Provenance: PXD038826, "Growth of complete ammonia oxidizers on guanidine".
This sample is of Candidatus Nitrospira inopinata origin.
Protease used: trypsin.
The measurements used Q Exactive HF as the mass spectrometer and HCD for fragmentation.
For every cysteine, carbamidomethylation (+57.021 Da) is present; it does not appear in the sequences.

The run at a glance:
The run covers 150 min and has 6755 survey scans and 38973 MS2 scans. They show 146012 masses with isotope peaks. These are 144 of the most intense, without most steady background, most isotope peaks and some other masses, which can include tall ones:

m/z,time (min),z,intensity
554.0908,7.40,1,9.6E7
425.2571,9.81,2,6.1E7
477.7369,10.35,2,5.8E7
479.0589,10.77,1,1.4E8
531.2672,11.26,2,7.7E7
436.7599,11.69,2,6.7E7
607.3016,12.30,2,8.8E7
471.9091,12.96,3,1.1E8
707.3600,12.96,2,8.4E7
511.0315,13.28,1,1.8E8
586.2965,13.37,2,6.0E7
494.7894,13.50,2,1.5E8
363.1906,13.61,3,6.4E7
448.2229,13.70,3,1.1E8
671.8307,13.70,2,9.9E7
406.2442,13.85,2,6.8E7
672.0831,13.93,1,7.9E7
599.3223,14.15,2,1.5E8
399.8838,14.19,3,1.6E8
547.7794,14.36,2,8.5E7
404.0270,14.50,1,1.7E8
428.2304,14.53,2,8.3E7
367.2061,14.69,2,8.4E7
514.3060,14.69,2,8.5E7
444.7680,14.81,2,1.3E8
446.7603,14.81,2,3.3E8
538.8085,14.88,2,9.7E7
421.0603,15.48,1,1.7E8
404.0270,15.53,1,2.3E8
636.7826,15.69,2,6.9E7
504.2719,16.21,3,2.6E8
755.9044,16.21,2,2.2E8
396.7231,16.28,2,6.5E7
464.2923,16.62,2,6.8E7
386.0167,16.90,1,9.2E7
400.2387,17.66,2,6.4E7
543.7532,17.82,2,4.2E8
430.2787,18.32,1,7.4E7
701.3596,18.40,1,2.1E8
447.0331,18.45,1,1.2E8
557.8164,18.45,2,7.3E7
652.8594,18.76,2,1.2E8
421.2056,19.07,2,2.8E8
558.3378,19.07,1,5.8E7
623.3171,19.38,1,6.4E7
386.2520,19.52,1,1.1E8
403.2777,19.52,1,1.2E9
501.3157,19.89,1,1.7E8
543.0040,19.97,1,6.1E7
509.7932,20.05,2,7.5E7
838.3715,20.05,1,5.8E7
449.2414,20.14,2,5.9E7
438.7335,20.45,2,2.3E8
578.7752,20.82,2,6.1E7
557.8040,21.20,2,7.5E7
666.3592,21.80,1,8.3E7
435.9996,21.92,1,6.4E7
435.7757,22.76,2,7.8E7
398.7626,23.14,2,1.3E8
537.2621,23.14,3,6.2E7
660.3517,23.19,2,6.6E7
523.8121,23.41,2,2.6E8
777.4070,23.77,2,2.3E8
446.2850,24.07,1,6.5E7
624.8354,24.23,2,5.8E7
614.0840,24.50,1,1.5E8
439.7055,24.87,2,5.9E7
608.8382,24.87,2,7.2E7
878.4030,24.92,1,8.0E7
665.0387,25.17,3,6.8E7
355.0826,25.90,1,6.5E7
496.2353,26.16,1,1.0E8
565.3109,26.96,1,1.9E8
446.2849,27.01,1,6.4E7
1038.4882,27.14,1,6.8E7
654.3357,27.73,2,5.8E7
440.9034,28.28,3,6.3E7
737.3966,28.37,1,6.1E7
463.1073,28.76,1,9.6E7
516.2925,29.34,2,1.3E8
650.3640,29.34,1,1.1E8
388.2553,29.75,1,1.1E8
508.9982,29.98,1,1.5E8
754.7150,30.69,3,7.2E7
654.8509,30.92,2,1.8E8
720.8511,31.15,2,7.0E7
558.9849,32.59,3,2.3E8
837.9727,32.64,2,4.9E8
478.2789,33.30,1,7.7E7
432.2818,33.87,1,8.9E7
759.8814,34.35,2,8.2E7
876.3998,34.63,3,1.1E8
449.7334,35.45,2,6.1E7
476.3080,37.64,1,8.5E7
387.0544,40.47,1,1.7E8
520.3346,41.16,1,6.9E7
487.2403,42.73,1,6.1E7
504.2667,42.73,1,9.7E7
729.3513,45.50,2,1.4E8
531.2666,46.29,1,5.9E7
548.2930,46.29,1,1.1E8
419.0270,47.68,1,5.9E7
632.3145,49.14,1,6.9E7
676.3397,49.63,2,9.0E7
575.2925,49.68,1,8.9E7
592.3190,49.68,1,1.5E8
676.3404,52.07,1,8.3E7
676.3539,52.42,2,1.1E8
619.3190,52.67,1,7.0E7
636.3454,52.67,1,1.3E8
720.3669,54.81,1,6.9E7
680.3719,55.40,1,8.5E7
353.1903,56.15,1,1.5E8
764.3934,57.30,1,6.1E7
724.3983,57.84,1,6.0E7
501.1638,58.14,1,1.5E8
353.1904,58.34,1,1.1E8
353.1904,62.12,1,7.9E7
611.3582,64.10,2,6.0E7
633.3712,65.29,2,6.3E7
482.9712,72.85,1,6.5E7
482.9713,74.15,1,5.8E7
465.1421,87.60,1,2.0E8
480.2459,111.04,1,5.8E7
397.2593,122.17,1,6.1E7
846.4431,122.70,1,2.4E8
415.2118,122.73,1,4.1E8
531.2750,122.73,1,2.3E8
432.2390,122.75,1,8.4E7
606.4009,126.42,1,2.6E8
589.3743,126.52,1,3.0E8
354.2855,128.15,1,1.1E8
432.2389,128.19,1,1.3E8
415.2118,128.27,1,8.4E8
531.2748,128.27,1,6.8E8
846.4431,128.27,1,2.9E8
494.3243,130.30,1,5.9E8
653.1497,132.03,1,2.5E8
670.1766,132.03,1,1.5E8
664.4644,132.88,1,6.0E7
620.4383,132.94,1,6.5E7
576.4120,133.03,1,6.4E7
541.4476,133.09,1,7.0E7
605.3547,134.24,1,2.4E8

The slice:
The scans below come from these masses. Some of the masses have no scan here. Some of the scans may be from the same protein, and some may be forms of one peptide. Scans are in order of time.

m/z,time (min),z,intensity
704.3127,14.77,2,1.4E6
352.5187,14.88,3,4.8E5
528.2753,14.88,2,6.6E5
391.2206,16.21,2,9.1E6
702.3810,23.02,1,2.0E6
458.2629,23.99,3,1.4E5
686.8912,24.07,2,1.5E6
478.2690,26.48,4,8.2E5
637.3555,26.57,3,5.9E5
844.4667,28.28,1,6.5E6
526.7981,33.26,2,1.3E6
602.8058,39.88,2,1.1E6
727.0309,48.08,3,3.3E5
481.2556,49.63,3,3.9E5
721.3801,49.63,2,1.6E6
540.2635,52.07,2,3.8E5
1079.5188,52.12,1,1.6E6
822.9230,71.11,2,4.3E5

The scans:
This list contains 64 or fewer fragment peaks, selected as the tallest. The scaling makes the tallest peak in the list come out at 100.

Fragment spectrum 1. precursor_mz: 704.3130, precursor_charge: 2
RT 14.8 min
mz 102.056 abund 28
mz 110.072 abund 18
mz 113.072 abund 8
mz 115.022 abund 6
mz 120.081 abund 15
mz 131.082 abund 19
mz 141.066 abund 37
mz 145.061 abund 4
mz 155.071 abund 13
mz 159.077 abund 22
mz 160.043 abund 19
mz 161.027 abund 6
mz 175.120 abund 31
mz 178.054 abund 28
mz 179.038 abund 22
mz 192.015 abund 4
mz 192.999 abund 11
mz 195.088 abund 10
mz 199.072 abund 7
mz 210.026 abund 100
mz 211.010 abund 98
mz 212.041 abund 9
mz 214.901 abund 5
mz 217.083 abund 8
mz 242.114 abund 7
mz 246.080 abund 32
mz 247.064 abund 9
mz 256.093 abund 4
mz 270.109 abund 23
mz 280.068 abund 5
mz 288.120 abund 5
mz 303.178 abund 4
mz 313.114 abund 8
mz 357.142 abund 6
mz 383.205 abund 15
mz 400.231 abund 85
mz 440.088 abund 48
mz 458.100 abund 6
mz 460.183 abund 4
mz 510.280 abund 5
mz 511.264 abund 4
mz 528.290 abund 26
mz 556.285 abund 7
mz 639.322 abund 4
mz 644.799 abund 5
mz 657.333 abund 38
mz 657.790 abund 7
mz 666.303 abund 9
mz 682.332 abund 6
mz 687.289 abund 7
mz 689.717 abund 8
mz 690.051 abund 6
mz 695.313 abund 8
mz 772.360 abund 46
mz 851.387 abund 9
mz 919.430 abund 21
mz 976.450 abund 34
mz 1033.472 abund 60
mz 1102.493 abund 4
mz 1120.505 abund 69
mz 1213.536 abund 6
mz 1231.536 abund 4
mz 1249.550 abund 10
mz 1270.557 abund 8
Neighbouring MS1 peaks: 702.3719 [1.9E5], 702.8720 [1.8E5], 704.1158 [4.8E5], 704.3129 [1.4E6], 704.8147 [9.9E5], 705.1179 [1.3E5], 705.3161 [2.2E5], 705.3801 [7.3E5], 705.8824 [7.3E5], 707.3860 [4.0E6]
Peaks accounted for:
| m/z | ion |
|---|---|
| 175.120 | y1 +R |
| 303.178 | y2 +Q |
| 400.231 | y3 +P |
| 528.290 | y4 +Q |
| 657.333 | y5 +E |
| 772.360 | y6 +D |
| 919.430 | y7 +F |
| 976.450 | y8 +G |
| 1033.472 | y9 +G |
| 1120.505 | y10 +S |
| 1249.550 | y11 +E |
| 159.077 | b2 +GT |
| 288.120 | b3 +E |
| 383.205 | y3-NH3 |
| 510.280 | y4-H2O |
| 511.264 | y4-NH3 |
| 639.322 | y5-H2O |
| 1102.493 | y10-H2O |
| 1231.536 | y11-H2O |
| 141.066 | b2-H2O |
| 270.109 | b3-H2O |
| 357.142 | b4-H2O |
| 131.082 | a2 |
| 695.313 | p-H2O++ |
| 145.061 | SG internal |
| 199.072 | ES-H2O internal |
| 217.083 | ES internal |
| 102.056 | imm(E) |
| 120.081 | imm(F) |
First choice: GTESGGFDEQPQR
How sure: 0.99
From: Sulfatase-modifying factor enzyme-like domain-containing protein (NITINOP_3341, A0A0S4KYA8, Candidatus Nitrospira)

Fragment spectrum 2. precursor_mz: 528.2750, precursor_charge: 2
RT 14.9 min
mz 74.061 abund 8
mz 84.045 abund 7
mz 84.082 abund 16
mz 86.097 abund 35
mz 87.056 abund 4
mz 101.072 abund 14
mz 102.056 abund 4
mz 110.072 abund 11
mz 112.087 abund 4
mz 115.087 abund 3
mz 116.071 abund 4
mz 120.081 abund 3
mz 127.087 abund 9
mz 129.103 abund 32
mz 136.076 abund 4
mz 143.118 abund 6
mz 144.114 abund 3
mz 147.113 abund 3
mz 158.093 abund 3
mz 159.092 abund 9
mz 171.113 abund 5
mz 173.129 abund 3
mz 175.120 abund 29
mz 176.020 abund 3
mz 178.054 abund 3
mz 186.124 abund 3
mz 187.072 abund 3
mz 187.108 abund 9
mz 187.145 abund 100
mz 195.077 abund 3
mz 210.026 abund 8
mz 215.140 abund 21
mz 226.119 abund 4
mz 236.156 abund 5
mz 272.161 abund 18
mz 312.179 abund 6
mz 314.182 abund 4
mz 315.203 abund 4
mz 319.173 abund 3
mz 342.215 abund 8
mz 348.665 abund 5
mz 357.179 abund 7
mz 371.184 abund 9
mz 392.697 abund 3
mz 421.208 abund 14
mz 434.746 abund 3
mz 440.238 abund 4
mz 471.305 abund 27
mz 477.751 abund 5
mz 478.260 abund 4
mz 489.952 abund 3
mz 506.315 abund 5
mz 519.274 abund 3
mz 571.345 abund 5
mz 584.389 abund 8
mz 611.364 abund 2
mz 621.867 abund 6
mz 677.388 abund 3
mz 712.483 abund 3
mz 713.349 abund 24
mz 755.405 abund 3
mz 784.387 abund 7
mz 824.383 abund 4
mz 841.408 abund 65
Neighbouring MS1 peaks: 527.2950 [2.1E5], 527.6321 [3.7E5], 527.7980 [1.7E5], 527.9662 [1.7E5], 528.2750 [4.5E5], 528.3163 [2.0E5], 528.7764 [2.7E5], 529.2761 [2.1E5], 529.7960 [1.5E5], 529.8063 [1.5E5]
Peaks accounted for:
| m/z | ion |
|---|---|
| 175.120 | y1 +R |
| 312.179 | y2 +H |
| 440.238 | y3 +Q |
| 713.349 | y5 +WS |
| 357.179 | y5++ |
| 784.387 | y6 +A |
| 392.697 | y6++ |
| 841.408 | y7 +G |
| 421.208 | y7++ |
| 477.751 | y8++ +L |
| 215.140 | b2 +TL |
| 272.161 | b3 +G |
| 158.093 | y1-NH3 |
| 348.665 | y5-NH3++ |
| 824.383 | y7-NH3 |
| 74.061 | a1 |
| 187.145 | a2 |
| 519.274 | p-H2O++ |
| 143.118 | LG-CO internal |
| 171.113 | LG internal |
| 84.045 | imm(Q-NH3) |
| 86.097 | imm(L/I) |
| 101.072 | imm(Q) |
| 110.072 | imm(H) |
| 112.087 | imm(R-NH3) |
| 159.092 | imm(W) |
First choice: TLGAWSQHR
How sure: 0.99
From: Uncharacterized protein (NITINOP_0060, A0A0S4KNW3, Candidatus Nitrospira)

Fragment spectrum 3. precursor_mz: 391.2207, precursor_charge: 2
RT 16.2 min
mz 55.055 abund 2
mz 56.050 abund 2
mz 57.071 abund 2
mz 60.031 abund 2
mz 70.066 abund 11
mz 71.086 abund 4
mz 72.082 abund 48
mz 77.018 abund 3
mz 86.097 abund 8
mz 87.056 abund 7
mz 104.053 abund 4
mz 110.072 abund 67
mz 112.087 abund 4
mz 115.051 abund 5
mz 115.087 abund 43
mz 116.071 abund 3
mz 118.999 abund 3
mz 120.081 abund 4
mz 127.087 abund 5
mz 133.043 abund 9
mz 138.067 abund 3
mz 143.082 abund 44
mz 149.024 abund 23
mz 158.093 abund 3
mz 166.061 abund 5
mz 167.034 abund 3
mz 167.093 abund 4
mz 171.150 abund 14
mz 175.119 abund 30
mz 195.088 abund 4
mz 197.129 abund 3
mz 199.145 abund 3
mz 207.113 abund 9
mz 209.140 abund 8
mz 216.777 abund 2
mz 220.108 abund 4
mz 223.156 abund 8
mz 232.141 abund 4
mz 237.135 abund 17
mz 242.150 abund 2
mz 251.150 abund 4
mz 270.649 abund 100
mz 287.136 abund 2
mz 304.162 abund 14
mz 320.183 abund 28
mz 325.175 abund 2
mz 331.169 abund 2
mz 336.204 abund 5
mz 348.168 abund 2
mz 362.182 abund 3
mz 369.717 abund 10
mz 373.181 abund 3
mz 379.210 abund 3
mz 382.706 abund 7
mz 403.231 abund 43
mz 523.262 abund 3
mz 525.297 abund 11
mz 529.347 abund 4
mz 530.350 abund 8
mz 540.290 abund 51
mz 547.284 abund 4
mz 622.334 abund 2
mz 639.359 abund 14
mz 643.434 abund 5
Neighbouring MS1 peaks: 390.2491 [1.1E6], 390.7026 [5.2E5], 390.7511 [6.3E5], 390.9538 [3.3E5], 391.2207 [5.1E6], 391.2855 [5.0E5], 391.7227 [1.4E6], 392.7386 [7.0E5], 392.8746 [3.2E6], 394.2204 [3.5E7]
Peaks accounted for: nothing assigned
First choice: unknown

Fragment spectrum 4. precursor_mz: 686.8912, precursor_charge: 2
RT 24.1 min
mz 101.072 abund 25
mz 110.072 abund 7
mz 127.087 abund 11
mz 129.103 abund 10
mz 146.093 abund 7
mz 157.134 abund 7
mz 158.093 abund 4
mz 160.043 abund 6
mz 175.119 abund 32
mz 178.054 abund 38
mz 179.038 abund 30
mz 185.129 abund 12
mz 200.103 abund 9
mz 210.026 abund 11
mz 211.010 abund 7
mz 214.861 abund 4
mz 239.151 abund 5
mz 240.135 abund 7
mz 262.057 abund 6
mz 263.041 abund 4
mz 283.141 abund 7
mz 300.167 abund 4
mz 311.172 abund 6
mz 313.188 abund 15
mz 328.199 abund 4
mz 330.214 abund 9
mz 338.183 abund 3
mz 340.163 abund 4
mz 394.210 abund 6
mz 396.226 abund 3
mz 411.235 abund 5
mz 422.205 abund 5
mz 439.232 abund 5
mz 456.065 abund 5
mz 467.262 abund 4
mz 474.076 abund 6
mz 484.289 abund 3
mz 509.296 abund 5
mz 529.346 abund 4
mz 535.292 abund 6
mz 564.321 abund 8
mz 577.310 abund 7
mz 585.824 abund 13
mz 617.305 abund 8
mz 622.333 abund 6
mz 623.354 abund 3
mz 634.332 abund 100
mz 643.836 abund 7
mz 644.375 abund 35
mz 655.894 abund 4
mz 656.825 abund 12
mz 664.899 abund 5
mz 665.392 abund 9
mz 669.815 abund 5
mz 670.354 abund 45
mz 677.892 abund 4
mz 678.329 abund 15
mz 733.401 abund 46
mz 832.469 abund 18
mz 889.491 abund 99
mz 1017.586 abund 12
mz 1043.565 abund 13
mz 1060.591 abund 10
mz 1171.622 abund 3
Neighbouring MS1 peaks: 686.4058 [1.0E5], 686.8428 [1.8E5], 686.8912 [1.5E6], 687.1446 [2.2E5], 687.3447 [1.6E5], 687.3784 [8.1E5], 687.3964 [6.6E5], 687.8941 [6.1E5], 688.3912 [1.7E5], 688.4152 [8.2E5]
Peaks accounted for:
| m/z | ion |
|---|---|
| 175.119 | y1 +R |
| 338.183 | y2 +Y |
| 634.332 | y5 +PAQ |
| 733.401 | y6 +V |
| 832.469 | y7 +V |
| 889.491 | y8 +G |
| 1060.591 | y9 +K[Carbamyl] |
| 185.129 | b2 +IA |
| 313.188 | b3 +Q |
| 484.289 | b4 +K[Carbamyl] |
| 158.093 | y1-NH3 |
| 617.305 | y5-NH3 |
| 1043.565 | y9-NH3 |
| 1171.622 | y10-NH3 |
| 467.262 | b4-NH3 |
| 623.354 | b6-NH3 |
| 1017.586 | b10-H2O |
| 509.296 | b10-H2O++ |
| 157.134 | a2 |
| 200.103 | AQ internal |
| 300.167 | QK[Carbamyl] internal |
| 328.199 | K[Carbamyl]GV internal |
| 396.226 | VPAQ internal |
| 101.072 | imm(Q) |
First choice: IAQK[Carbamyl]GVVPAQYR
How sure: 0.90
From: Putative Sulfite reductase, contains SirA-like domain (NITINOP_1273, A0A0S4KSR1, Candidatus Nitrospira)

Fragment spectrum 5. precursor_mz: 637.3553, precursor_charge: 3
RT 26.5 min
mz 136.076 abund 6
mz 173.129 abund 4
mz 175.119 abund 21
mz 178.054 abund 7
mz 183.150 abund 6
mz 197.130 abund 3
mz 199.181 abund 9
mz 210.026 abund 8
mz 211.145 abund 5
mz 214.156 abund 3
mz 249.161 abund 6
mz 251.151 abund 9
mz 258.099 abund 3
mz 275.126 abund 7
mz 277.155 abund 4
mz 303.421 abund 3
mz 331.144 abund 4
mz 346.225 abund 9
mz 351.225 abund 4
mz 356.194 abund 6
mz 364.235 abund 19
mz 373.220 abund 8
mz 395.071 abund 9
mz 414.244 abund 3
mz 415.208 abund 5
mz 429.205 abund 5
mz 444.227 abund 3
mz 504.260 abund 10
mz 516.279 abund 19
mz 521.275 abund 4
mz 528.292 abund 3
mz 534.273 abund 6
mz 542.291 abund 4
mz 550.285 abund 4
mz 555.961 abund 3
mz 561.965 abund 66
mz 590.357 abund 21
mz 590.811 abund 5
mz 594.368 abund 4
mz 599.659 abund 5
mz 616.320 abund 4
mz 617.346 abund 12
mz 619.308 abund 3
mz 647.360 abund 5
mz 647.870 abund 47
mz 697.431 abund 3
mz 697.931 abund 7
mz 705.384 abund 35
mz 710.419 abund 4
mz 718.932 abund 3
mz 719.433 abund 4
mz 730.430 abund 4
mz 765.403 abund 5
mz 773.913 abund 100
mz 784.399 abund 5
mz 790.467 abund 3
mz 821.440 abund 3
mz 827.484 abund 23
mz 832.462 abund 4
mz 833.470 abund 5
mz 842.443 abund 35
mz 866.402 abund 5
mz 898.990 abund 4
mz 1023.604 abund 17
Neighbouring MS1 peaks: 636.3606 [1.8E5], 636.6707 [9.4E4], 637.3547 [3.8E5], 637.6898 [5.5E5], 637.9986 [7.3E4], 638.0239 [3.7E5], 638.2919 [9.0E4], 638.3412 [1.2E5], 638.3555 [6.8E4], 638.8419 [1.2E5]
Peaks accounted for:
| m/z | ion |
|---|---|
| 175.119 | y1 +R |
| 373.220 | y3 +PT |
| 504.260 | y4 +M |
| 617.346 | y5 +I |
| 730.430 | y6 +L |
| 827.484 | y7 +P |
| 414.244 | y7++ |
| 1023.604 | y9 +PV |
| 590.357 | y10++ +R |
| 647.870 | y11++ +D |
| 705.384 | y12++ +D |
| 773.913 | y13++ +H |
| 516.279 | y13+++ |
| 842.443 | y14++ +H |
| 561.965 | y14+++ |
| 898.990 | y15++ +L |
| 599.659 | y15+++ |
| 364.235 | b3 +LLH |
| 251.151 | b4++ +H |
| 616.320 | b5 +D |
| 444.227 | b7++ +DR |
| 542.291 | b9++ +PV |
| 590.811 | b10++ +P |
| 647.360 | b11++ +L |
| 356.194 | y3-NH3 |
| 765.403 | y13-NH3++ |
| 346.225 | b3-H2O |
| 199.181 | a2 |
| 183.150 | PL-CO internal |
| 197.130 | PV internal |
| 211.145 | PL internal |
| 275.126 | HH internal |
First choice: LLHHDDRPVPLIMPTR
How sure: 0.99
From: Putative Sulfite reductase, contains SirA-like domain (NITINOP_1273, A0A0S4KSR1, Candidatus Nitrospira)

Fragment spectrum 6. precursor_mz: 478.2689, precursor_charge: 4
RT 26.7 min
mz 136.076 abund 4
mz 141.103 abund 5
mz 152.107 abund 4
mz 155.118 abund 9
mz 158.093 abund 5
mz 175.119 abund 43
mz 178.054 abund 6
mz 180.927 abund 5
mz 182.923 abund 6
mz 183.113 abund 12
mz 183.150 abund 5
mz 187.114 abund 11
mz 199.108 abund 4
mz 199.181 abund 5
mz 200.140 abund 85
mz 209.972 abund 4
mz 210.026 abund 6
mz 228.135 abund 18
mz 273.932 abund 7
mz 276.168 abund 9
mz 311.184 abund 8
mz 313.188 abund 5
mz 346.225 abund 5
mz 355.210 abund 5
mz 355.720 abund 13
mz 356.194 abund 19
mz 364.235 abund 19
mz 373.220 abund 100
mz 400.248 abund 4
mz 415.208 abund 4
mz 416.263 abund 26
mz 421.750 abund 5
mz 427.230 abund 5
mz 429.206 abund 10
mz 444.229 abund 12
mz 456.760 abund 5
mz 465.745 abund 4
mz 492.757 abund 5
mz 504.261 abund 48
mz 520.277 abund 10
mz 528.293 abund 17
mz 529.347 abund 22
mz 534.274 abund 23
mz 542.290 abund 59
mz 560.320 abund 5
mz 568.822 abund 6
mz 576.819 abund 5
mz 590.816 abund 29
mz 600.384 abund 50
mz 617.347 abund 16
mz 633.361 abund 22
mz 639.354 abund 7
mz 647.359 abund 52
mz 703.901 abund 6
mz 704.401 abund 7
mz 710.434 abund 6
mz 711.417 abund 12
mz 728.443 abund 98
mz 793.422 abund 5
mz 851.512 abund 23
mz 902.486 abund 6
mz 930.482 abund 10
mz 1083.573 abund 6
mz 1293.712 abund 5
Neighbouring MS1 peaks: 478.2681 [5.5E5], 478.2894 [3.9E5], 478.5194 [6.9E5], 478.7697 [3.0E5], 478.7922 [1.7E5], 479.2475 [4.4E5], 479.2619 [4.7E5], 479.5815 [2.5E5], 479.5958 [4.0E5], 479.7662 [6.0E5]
The same neutral mass as scan 5, at another charge and at about the same time. Recurring here: that scan's b7++, b9++, b10++, b11++, y1, y3, y4 and y5.
Peaks accounted for:
| m/z | ion |
|---|---|
| 175.119 | y1 +R |
| 276.168 | y2 +T |
| 373.220 | y3 +P |
| 187.114 | y3++ |
| 504.261 | y4 +M |
| 617.347 | y5 +I |
| 364.235 | b3 +LLH |
| 444.229 | b7++ |
| 492.757 | b8++ +P |
| 1083.573 | b9 +V |
| 542.290 | b9++ |
| 590.816 | b10++ +P |
| 1293.712 | b11 +L |
| 647.359 | b11++ |
| 703.901 | b12++ +I |
| 158.093 | y1-NH3 |
| 355.210 | y3-H2O |
| 356.194 | y3-NH3 |
| 639.354 | y11-NH3++ |
| 346.225 | b3-H2O |
| 199.181 | a2 |
| 199.108 | PT internal |
| 704.401 | b12++ isotope |
First choice: LLHHDDRPVPLIMPTR
How sure: 0.99
From: Putative Sulfite reductase, contains SirA-like domain (NITINOP_1273, A0A0S4KSR1, Candidatus Nitrospira)
Probable co-eluting peptide: NIQALGAIR, charge 2, m/z 478.29; its peaks: b2 228.135, y4 416.263, b4 427.230, y5 529.347, y6 600.384, y7 728.443

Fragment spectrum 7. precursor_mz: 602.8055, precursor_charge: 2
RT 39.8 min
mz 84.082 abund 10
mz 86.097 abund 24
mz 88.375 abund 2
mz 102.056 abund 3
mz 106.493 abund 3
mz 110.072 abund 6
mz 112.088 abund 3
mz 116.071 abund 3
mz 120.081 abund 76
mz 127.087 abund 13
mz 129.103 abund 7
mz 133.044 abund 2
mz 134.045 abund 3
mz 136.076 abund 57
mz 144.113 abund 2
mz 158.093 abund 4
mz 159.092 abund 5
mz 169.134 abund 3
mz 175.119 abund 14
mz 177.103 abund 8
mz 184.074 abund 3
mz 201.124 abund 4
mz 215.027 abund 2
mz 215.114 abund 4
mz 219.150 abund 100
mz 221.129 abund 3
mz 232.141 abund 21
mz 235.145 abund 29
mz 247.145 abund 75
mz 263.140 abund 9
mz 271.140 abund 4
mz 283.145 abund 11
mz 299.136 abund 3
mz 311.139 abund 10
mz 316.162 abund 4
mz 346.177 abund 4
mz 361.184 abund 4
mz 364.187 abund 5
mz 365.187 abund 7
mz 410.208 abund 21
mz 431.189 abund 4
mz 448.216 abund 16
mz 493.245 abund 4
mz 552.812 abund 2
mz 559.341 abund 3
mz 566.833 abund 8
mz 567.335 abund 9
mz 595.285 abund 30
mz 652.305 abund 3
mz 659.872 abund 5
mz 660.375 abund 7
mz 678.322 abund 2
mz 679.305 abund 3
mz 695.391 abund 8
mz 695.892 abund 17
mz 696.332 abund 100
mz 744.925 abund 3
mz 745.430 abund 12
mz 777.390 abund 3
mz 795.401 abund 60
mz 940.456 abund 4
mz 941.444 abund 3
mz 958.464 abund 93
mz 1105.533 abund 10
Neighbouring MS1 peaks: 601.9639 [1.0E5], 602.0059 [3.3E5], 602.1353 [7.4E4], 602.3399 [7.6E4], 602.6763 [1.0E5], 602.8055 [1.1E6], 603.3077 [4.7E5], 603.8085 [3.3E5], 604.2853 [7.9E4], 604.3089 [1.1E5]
Peaks accounted for:
| m/z | ion |
|---|---|
| 175.119 | y1 +R |
| 232.141 | y2 +G |
| 361.184 | y3 +E |
| 448.216 | y4 +S |
| 595.285 | y5 +F |
| 696.332 | y6 +T |
| 795.401 | y7 +V |
| 958.464 | y8 +Y |
| 1105.533 | y9 +F |
| 247.145 | b2 +VF |
| 410.208 | b3 +Y |
| 158.093 | y1-NH3 |
| 215.114 | y2-NH3 |
| 431.189 | y4-NH3 |
| 678.322 | y6-H2O |
| 679.305 | y6-NH3 |
| 777.390 | y7-H2O |
| 940.456 | y8-H2O |
| 941.444 | y8-NH3 |
| 219.150 | a2 |
| 201.124 | VT internal |
| 235.145 | YV-CO internal |
| 263.140 | YV internal |
| 283.145 | FY-CO internal |
| 311.139 | FY internal |
| 346.177 | YVT-H2O internal |
| 364.187 | YVT internal |
| 102.056 | imm(E) |
| 112.088 | imm(R-NH3) |
| 120.081 | imm(F) |
| 136.076 | imm(Y) |
First choice: VFYVTFSEGR
How sure: 0.99
From: Lipoprotein (NITINOP_2911, A0A0S4KZL2, Candidatus Nitrospira)

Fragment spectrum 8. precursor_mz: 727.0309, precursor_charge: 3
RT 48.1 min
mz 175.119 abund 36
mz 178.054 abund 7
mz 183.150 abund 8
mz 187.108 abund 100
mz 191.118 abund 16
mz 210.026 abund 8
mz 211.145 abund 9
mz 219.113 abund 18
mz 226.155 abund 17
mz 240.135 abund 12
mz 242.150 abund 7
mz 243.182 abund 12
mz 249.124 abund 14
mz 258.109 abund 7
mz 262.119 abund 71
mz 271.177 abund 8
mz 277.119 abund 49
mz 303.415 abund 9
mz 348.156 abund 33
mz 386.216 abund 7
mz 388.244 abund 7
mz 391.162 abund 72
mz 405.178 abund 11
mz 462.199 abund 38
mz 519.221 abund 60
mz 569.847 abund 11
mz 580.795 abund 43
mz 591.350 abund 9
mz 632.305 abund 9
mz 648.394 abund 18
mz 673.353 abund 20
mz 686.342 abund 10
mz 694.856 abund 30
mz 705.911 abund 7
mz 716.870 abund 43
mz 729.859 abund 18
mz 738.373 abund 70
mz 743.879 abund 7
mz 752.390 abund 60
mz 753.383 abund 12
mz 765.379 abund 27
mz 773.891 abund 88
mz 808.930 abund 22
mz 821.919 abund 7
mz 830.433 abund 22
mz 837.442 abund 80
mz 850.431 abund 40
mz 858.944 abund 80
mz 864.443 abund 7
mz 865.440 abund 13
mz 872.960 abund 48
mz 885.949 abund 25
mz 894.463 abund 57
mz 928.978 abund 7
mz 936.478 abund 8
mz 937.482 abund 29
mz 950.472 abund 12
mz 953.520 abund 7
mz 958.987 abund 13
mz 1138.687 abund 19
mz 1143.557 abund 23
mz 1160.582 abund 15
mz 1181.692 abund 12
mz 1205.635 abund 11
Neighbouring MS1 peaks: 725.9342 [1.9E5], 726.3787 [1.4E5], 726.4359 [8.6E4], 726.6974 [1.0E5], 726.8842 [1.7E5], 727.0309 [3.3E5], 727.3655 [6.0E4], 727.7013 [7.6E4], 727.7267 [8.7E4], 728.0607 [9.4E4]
Peaks accounted for: nothing assigned
First choice: no peptide assigned

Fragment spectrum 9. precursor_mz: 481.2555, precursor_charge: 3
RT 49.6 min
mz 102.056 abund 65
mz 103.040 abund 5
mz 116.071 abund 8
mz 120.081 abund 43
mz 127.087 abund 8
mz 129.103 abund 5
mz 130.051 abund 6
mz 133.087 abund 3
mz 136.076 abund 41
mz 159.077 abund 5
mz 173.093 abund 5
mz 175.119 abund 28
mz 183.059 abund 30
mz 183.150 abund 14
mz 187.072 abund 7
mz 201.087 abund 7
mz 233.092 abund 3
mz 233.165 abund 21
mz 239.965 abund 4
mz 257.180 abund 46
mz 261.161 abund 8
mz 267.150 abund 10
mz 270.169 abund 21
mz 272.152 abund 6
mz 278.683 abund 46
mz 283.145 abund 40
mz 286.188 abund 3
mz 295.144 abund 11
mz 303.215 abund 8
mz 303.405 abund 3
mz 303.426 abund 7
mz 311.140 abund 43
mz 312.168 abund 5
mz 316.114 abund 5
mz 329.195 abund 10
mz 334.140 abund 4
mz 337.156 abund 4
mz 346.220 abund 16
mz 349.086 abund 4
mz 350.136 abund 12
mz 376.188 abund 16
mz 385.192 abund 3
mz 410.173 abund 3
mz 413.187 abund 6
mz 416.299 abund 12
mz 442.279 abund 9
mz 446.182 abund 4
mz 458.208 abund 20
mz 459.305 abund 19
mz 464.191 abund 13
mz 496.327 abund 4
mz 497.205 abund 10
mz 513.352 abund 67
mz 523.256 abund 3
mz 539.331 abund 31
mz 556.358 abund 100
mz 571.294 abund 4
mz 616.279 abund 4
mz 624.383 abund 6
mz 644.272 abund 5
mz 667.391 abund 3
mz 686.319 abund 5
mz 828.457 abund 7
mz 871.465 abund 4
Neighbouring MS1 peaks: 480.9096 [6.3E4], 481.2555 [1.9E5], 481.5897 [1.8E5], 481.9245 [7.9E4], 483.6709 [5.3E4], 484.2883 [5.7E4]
Peaks accounted for:
| m/z | ion |
|---|---|
| 175.119 | y1 +R |
| 346.220 | y2 +K[Carbamyl] |
| 459.305 | y3 +I |
| 556.358 | y4 +P |
| 278.683 | y4++ |
| 871.465 | y7 +DAE |
| 311.140 | b2 +YF |
| 458.208 | b3 +F |
| 571.294 | b4 +I |
| 686.319 | b5 +D |
| 329.195 | y2-NH3 |
| 442.279 | y3-NH3 |
| 539.331 | y4-NH3 |
| 270.169 | y4-NH3++ |
| 667.391 | y5-H2O |
| 283.145 | a2 |
| 159.077 | DA-CO internal |
| 173.093 | AE-CO internal |
| 187.072 | DA internal |
| 201.087 | AE internal |
| 233.165 | FI-CO internal |
| 261.161 | FI internal |
| 267.150 | FF-CO internal |
| 295.144 | FF internal |
| 316.114 | DAE internal |
| 376.188 | FID internal |
| 523.256 | FFID internal |
| 102.056 | imm(E) |
| 120.081 | imm(F) |
| 136.076 | imm(Y) |
First choice: YFFIDAEPIK[Carbamyl]R
How sure: 0.90
From: Lipoprotein (NITINOP_2911, A0A0S4KZL2, Candidatus Nitrospira)

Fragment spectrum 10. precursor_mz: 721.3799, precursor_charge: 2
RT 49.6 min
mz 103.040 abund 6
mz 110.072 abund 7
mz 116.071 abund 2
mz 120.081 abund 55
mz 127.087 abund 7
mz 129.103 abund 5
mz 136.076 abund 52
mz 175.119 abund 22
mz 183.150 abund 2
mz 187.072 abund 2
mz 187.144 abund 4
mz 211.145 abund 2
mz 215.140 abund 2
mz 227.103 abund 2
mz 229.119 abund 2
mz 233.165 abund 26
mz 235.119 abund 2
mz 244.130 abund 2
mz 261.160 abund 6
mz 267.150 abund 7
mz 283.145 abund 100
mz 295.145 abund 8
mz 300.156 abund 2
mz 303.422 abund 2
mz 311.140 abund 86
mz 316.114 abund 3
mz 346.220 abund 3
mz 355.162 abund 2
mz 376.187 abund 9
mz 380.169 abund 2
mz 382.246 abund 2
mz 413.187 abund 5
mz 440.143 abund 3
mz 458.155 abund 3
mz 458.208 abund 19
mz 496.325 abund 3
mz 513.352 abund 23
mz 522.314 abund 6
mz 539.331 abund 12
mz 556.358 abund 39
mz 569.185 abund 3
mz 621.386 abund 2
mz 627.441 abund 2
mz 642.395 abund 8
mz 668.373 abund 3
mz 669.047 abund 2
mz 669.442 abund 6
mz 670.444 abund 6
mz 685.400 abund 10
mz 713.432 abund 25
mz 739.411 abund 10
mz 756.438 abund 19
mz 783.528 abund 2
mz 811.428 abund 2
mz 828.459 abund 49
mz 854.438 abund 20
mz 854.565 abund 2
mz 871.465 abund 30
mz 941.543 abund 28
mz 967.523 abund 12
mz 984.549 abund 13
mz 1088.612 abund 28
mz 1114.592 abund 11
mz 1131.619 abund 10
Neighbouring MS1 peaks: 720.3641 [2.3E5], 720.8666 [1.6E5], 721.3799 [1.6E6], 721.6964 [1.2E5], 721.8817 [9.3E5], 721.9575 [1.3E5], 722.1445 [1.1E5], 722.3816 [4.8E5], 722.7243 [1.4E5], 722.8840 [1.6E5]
The same neutral mass as scan 9, in a different charge state and at about the same time. The peaks in common include scan 9's b2, b3, y1, y2, y4 and y7.
Peaks accounted for:
| m/z | ion |
|---|---|
| 175.119 | y1 +R |
| 346.220 | y2 +K[Carbamyl] |
| 556.358 | y4 +PI |
| 685.400 | y5 +E |
| 756.438 | y6 +A |
| 871.465 | y7 +D |
| 984.549 | y8 +I |
| 1131.619 | y9 +F |
| 311.140 | b2 +YF |
| 458.208 | b3 +F |
| 539.331 | y4-NH3 |
| 668.373 | y5-NH3 |
| 739.411 | y6-NH3 |
| 854.438 | y7-NH3 |
| 967.523 | y8-NH3 |
| 1114.592 | y9-NH3 |
| 283.145 | a2 |
| 183.150 | PI-CO internal |
| 187.072 | DA internal |
| 211.145 | PI internal |
| 227.103 | EP internal |
| 229.119 | ID internal |
| 233.165 | FI-CO internal |
| 261.160 | FI internal |
| 267.150 | FF-CO internal |
| 295.145 | FF internal |
| 300.156 | IDA internal |
| 316.114 | DAE internal |
| 376.187 | FID internal |
| 382.246 | PIK[Carbamyl] internal |
| 120.081 | imm(F) |
| 136.076 | imm(Y) |
First choice: YFFIDAEPIK[Carbamyl]R
How sure: 0.90
From: Lipoprotein (NITINOP_2911, A0A0S4KZL2, Candidatus Nitrospira)

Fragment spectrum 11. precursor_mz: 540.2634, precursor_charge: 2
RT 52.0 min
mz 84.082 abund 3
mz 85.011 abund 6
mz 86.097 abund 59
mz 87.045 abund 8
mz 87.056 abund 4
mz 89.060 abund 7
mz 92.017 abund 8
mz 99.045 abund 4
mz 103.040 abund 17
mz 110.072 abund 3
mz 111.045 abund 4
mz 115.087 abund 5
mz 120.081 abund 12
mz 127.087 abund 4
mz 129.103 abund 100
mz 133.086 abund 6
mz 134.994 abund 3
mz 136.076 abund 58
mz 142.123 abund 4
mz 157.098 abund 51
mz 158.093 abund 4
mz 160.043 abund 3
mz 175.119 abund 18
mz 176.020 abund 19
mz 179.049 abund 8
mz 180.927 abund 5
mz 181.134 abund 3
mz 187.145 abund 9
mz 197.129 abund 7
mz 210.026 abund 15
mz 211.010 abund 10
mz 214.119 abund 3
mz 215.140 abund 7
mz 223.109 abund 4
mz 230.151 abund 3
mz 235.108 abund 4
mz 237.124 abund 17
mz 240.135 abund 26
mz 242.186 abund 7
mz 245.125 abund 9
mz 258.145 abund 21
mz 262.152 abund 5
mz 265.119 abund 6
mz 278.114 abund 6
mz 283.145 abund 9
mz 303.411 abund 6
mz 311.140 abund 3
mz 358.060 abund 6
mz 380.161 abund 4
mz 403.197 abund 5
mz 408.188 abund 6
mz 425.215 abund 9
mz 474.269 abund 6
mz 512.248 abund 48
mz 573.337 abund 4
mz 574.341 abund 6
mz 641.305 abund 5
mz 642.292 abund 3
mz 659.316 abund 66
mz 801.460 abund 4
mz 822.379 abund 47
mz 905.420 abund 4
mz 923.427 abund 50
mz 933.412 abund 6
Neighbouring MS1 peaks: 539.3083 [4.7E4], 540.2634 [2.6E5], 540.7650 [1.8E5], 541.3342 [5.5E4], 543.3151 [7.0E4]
Peaks accounted for:
| m/z | ion |
|---|---|
| 175.119 | y1 +R |
| 262.152 | y2 +S |
| 425.215 | y3 +Y |
| 512.248 | y4 +S |
| 659.316 | y5 +F |
| 822.379 | y6 +Y |
| 923.427 | y7 +T |
| 157.098 | b1 +[Carbamyl]-I |
| 258.145 | b2 +T |
| 158.093 | y1-NH3 |
| 245.125 | y2-NH3 |
| 408.188 | y3-NH3 |
| 641.305 | y5-H2O |
| 642.292 | y5-NH3 |
| 240.135 | b2-H2O |
| 403.197 | b3-H2O |
| 129.103 | a1 |
| 230.151 | a2 |
| 235.108 | FS internal |
| 237.124 | TY-CO internal |
| 265.119 | TY internal |
| 283.145 | YF-CO internal |
| 311.140 | YF internal |
| 86.097 | imm(L/I) |
| 120.081 | imm(F) |
| 136.076 | imm(Y) |
First choice: [Carbamyl]-ITYFSYSR
How sure: 0.90
From: Lipoprotein (NITINOP_2911, A0A0S4KZL2, Candidatus Nitrospira)

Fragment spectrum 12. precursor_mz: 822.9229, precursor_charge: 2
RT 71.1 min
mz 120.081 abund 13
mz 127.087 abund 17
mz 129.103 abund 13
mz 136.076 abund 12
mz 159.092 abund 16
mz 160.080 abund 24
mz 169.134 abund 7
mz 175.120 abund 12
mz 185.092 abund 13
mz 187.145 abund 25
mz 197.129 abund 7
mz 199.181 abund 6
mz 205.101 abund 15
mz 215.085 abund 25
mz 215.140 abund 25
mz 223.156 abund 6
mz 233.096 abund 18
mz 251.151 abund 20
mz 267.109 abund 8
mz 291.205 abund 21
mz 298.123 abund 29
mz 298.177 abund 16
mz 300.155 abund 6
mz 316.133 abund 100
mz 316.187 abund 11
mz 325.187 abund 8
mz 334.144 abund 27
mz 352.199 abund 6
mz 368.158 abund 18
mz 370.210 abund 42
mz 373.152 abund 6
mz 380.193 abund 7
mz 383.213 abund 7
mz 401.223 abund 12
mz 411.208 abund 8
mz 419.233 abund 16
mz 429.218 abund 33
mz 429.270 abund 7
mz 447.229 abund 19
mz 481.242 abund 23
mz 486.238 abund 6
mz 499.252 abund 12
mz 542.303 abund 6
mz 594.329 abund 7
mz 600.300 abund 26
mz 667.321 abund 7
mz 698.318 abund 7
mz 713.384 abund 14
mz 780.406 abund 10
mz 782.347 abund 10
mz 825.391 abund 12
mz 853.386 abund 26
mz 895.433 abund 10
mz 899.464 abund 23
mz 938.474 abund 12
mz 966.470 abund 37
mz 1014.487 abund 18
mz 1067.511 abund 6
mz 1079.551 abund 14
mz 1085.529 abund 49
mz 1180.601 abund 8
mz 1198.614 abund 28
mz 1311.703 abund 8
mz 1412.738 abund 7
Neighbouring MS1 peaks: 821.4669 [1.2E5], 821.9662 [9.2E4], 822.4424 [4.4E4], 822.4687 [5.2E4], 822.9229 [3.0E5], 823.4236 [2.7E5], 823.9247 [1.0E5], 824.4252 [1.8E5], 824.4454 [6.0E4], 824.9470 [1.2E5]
Peaks accounted for:
| m/z | ion |
|---|---|
| 370.210 | y3 +HLT |
| 499.252 | y4 +E |
| 600.300 | y5 +T |
| 713.384 | y6 +L |
| 899.464 | y7 +W |
| 1014.487 | y8 +D |
| 1085.529 | y9 +A |
| 1198.614 | y10 +I |
| 1311.703 | y11 +L |
| 1412.738 | y12 +T |
| 233.096 | b2 +MT |
| 334.144 | b3 +T |
| 447.229 | b4 +L |
| 215.140 | y2-H2O |
| 352.199 | y3-H2O |
| 481.242 | y4-H2O |
| 1067.511 | y9-H2O |
| 1180.601 | y10-H2O |
| 215.085 | b2-H2O |
| 316.133 | b3-H2O |
| 429.218 | b4-H2O |
| 542.303 | b5-H2O |
| 205.101 | a2 |
| 419.233 | a4 |
| 223.156 | HL-CO internal |
| 251.151 | HL internal |
| 267.109 | EH internal |
| 298.177 | TTL-H2O internal |
| 300.155 | IAD internal |
| 316.187 | TTL internal |
| 368.158 | TEH internal |
| 373.152 | ADW internal |
| 380.193 | EHL internal |
| 429.270 | TTLI internal |
| 486.238 | IADW internal |
| 159.092 | imm(W) |
First choice: MTTLIADWLTEHLT
How sure: 0.99
From: Peptidase S9 prolyl oligopeptidase catalytic domain-containing protein (NITINOP_0041, A0A0S4KPD4, Candidatus Nitrospira)

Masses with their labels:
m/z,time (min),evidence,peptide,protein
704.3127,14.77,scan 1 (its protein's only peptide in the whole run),GTESGGFDEQPQR,Sulfatase-modifying factor enzyme-like domain-containing protein (A0A0S4KYA8) (rests on one peptide)
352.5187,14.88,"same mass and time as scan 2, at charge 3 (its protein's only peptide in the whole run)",TLGAWSQHR,Uncharacterized protein (A0A0S4KNW3) (rests on one peptide)
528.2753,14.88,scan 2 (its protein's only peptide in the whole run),TLGAWSQHR,Uncharacterized protein (A0A0S4KNW3) (rests on one peptide)
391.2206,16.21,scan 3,not assigned,-
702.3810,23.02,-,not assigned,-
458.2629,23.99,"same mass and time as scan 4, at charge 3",IAQK[Carbamyl]GVVPAQYR,"Putative Sulfite reductase, contains SirA-like domain (A0A0S4KSR1)"
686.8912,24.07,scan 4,IAQK[Carbamyl]GVVPAQYR,"Putative Sulfite reductase, contains SirA-like domain (A0A0S4KSR1)"
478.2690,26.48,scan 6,LLHHDDRPVPLIMPTR,"Putative Sulfite reductase, contains SirA-like domain (A0A0S4KSR1)"
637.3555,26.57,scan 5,LLHHDDRPVPLIMPTR,"Putative Sulfite reductase, contains SirA-like domain (A0A0S4KSR1)"
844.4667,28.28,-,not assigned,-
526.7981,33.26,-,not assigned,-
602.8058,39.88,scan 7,VFYVTFSEGR,Lipoprotein (A0A0S4KZL2)
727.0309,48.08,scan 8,not assigned,-
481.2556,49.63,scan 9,YFFIDAEPIK[Carbamyl]R,Lipoprotein (A0A0S4KZL2)
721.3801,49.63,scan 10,YFFIDAEPIK[Carbamyl]R,Lipoprotein (A0A0S4KZL2)
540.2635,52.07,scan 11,[Carbamyl]-ITYFSYSR,Lipoprotein (A0A0S4KZL2)
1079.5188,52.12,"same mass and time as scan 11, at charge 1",[Carbamyl]-ITYFSYSR,Lipoprotein (A0A0S4KZL2)
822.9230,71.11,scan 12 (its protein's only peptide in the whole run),MTTLIADWLTEHLT,Peptidase S9 prolyl oligopeptidase catalytic domain-containing protein (A0A0S4KPD4) (rests on one peptide)

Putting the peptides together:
- Scans 4, 5 and 6: 2 peptides of Putative Sulfite reductase, contains SirA-like domain (NITINOP_1273, A0A0S4KSR1, Candidatus Nitrospira). These scans cover residues 296-311 and 666-677 of its 834 residues.
- Scans 7, 9, 10 and 11: 3 peptides of Lipoprotein (NITINOP_2911, A0A0S4KZL2, Candidatus Nitrospira). These scans cover residues 105-115, 141-148 and 225-234 of its 264 residues.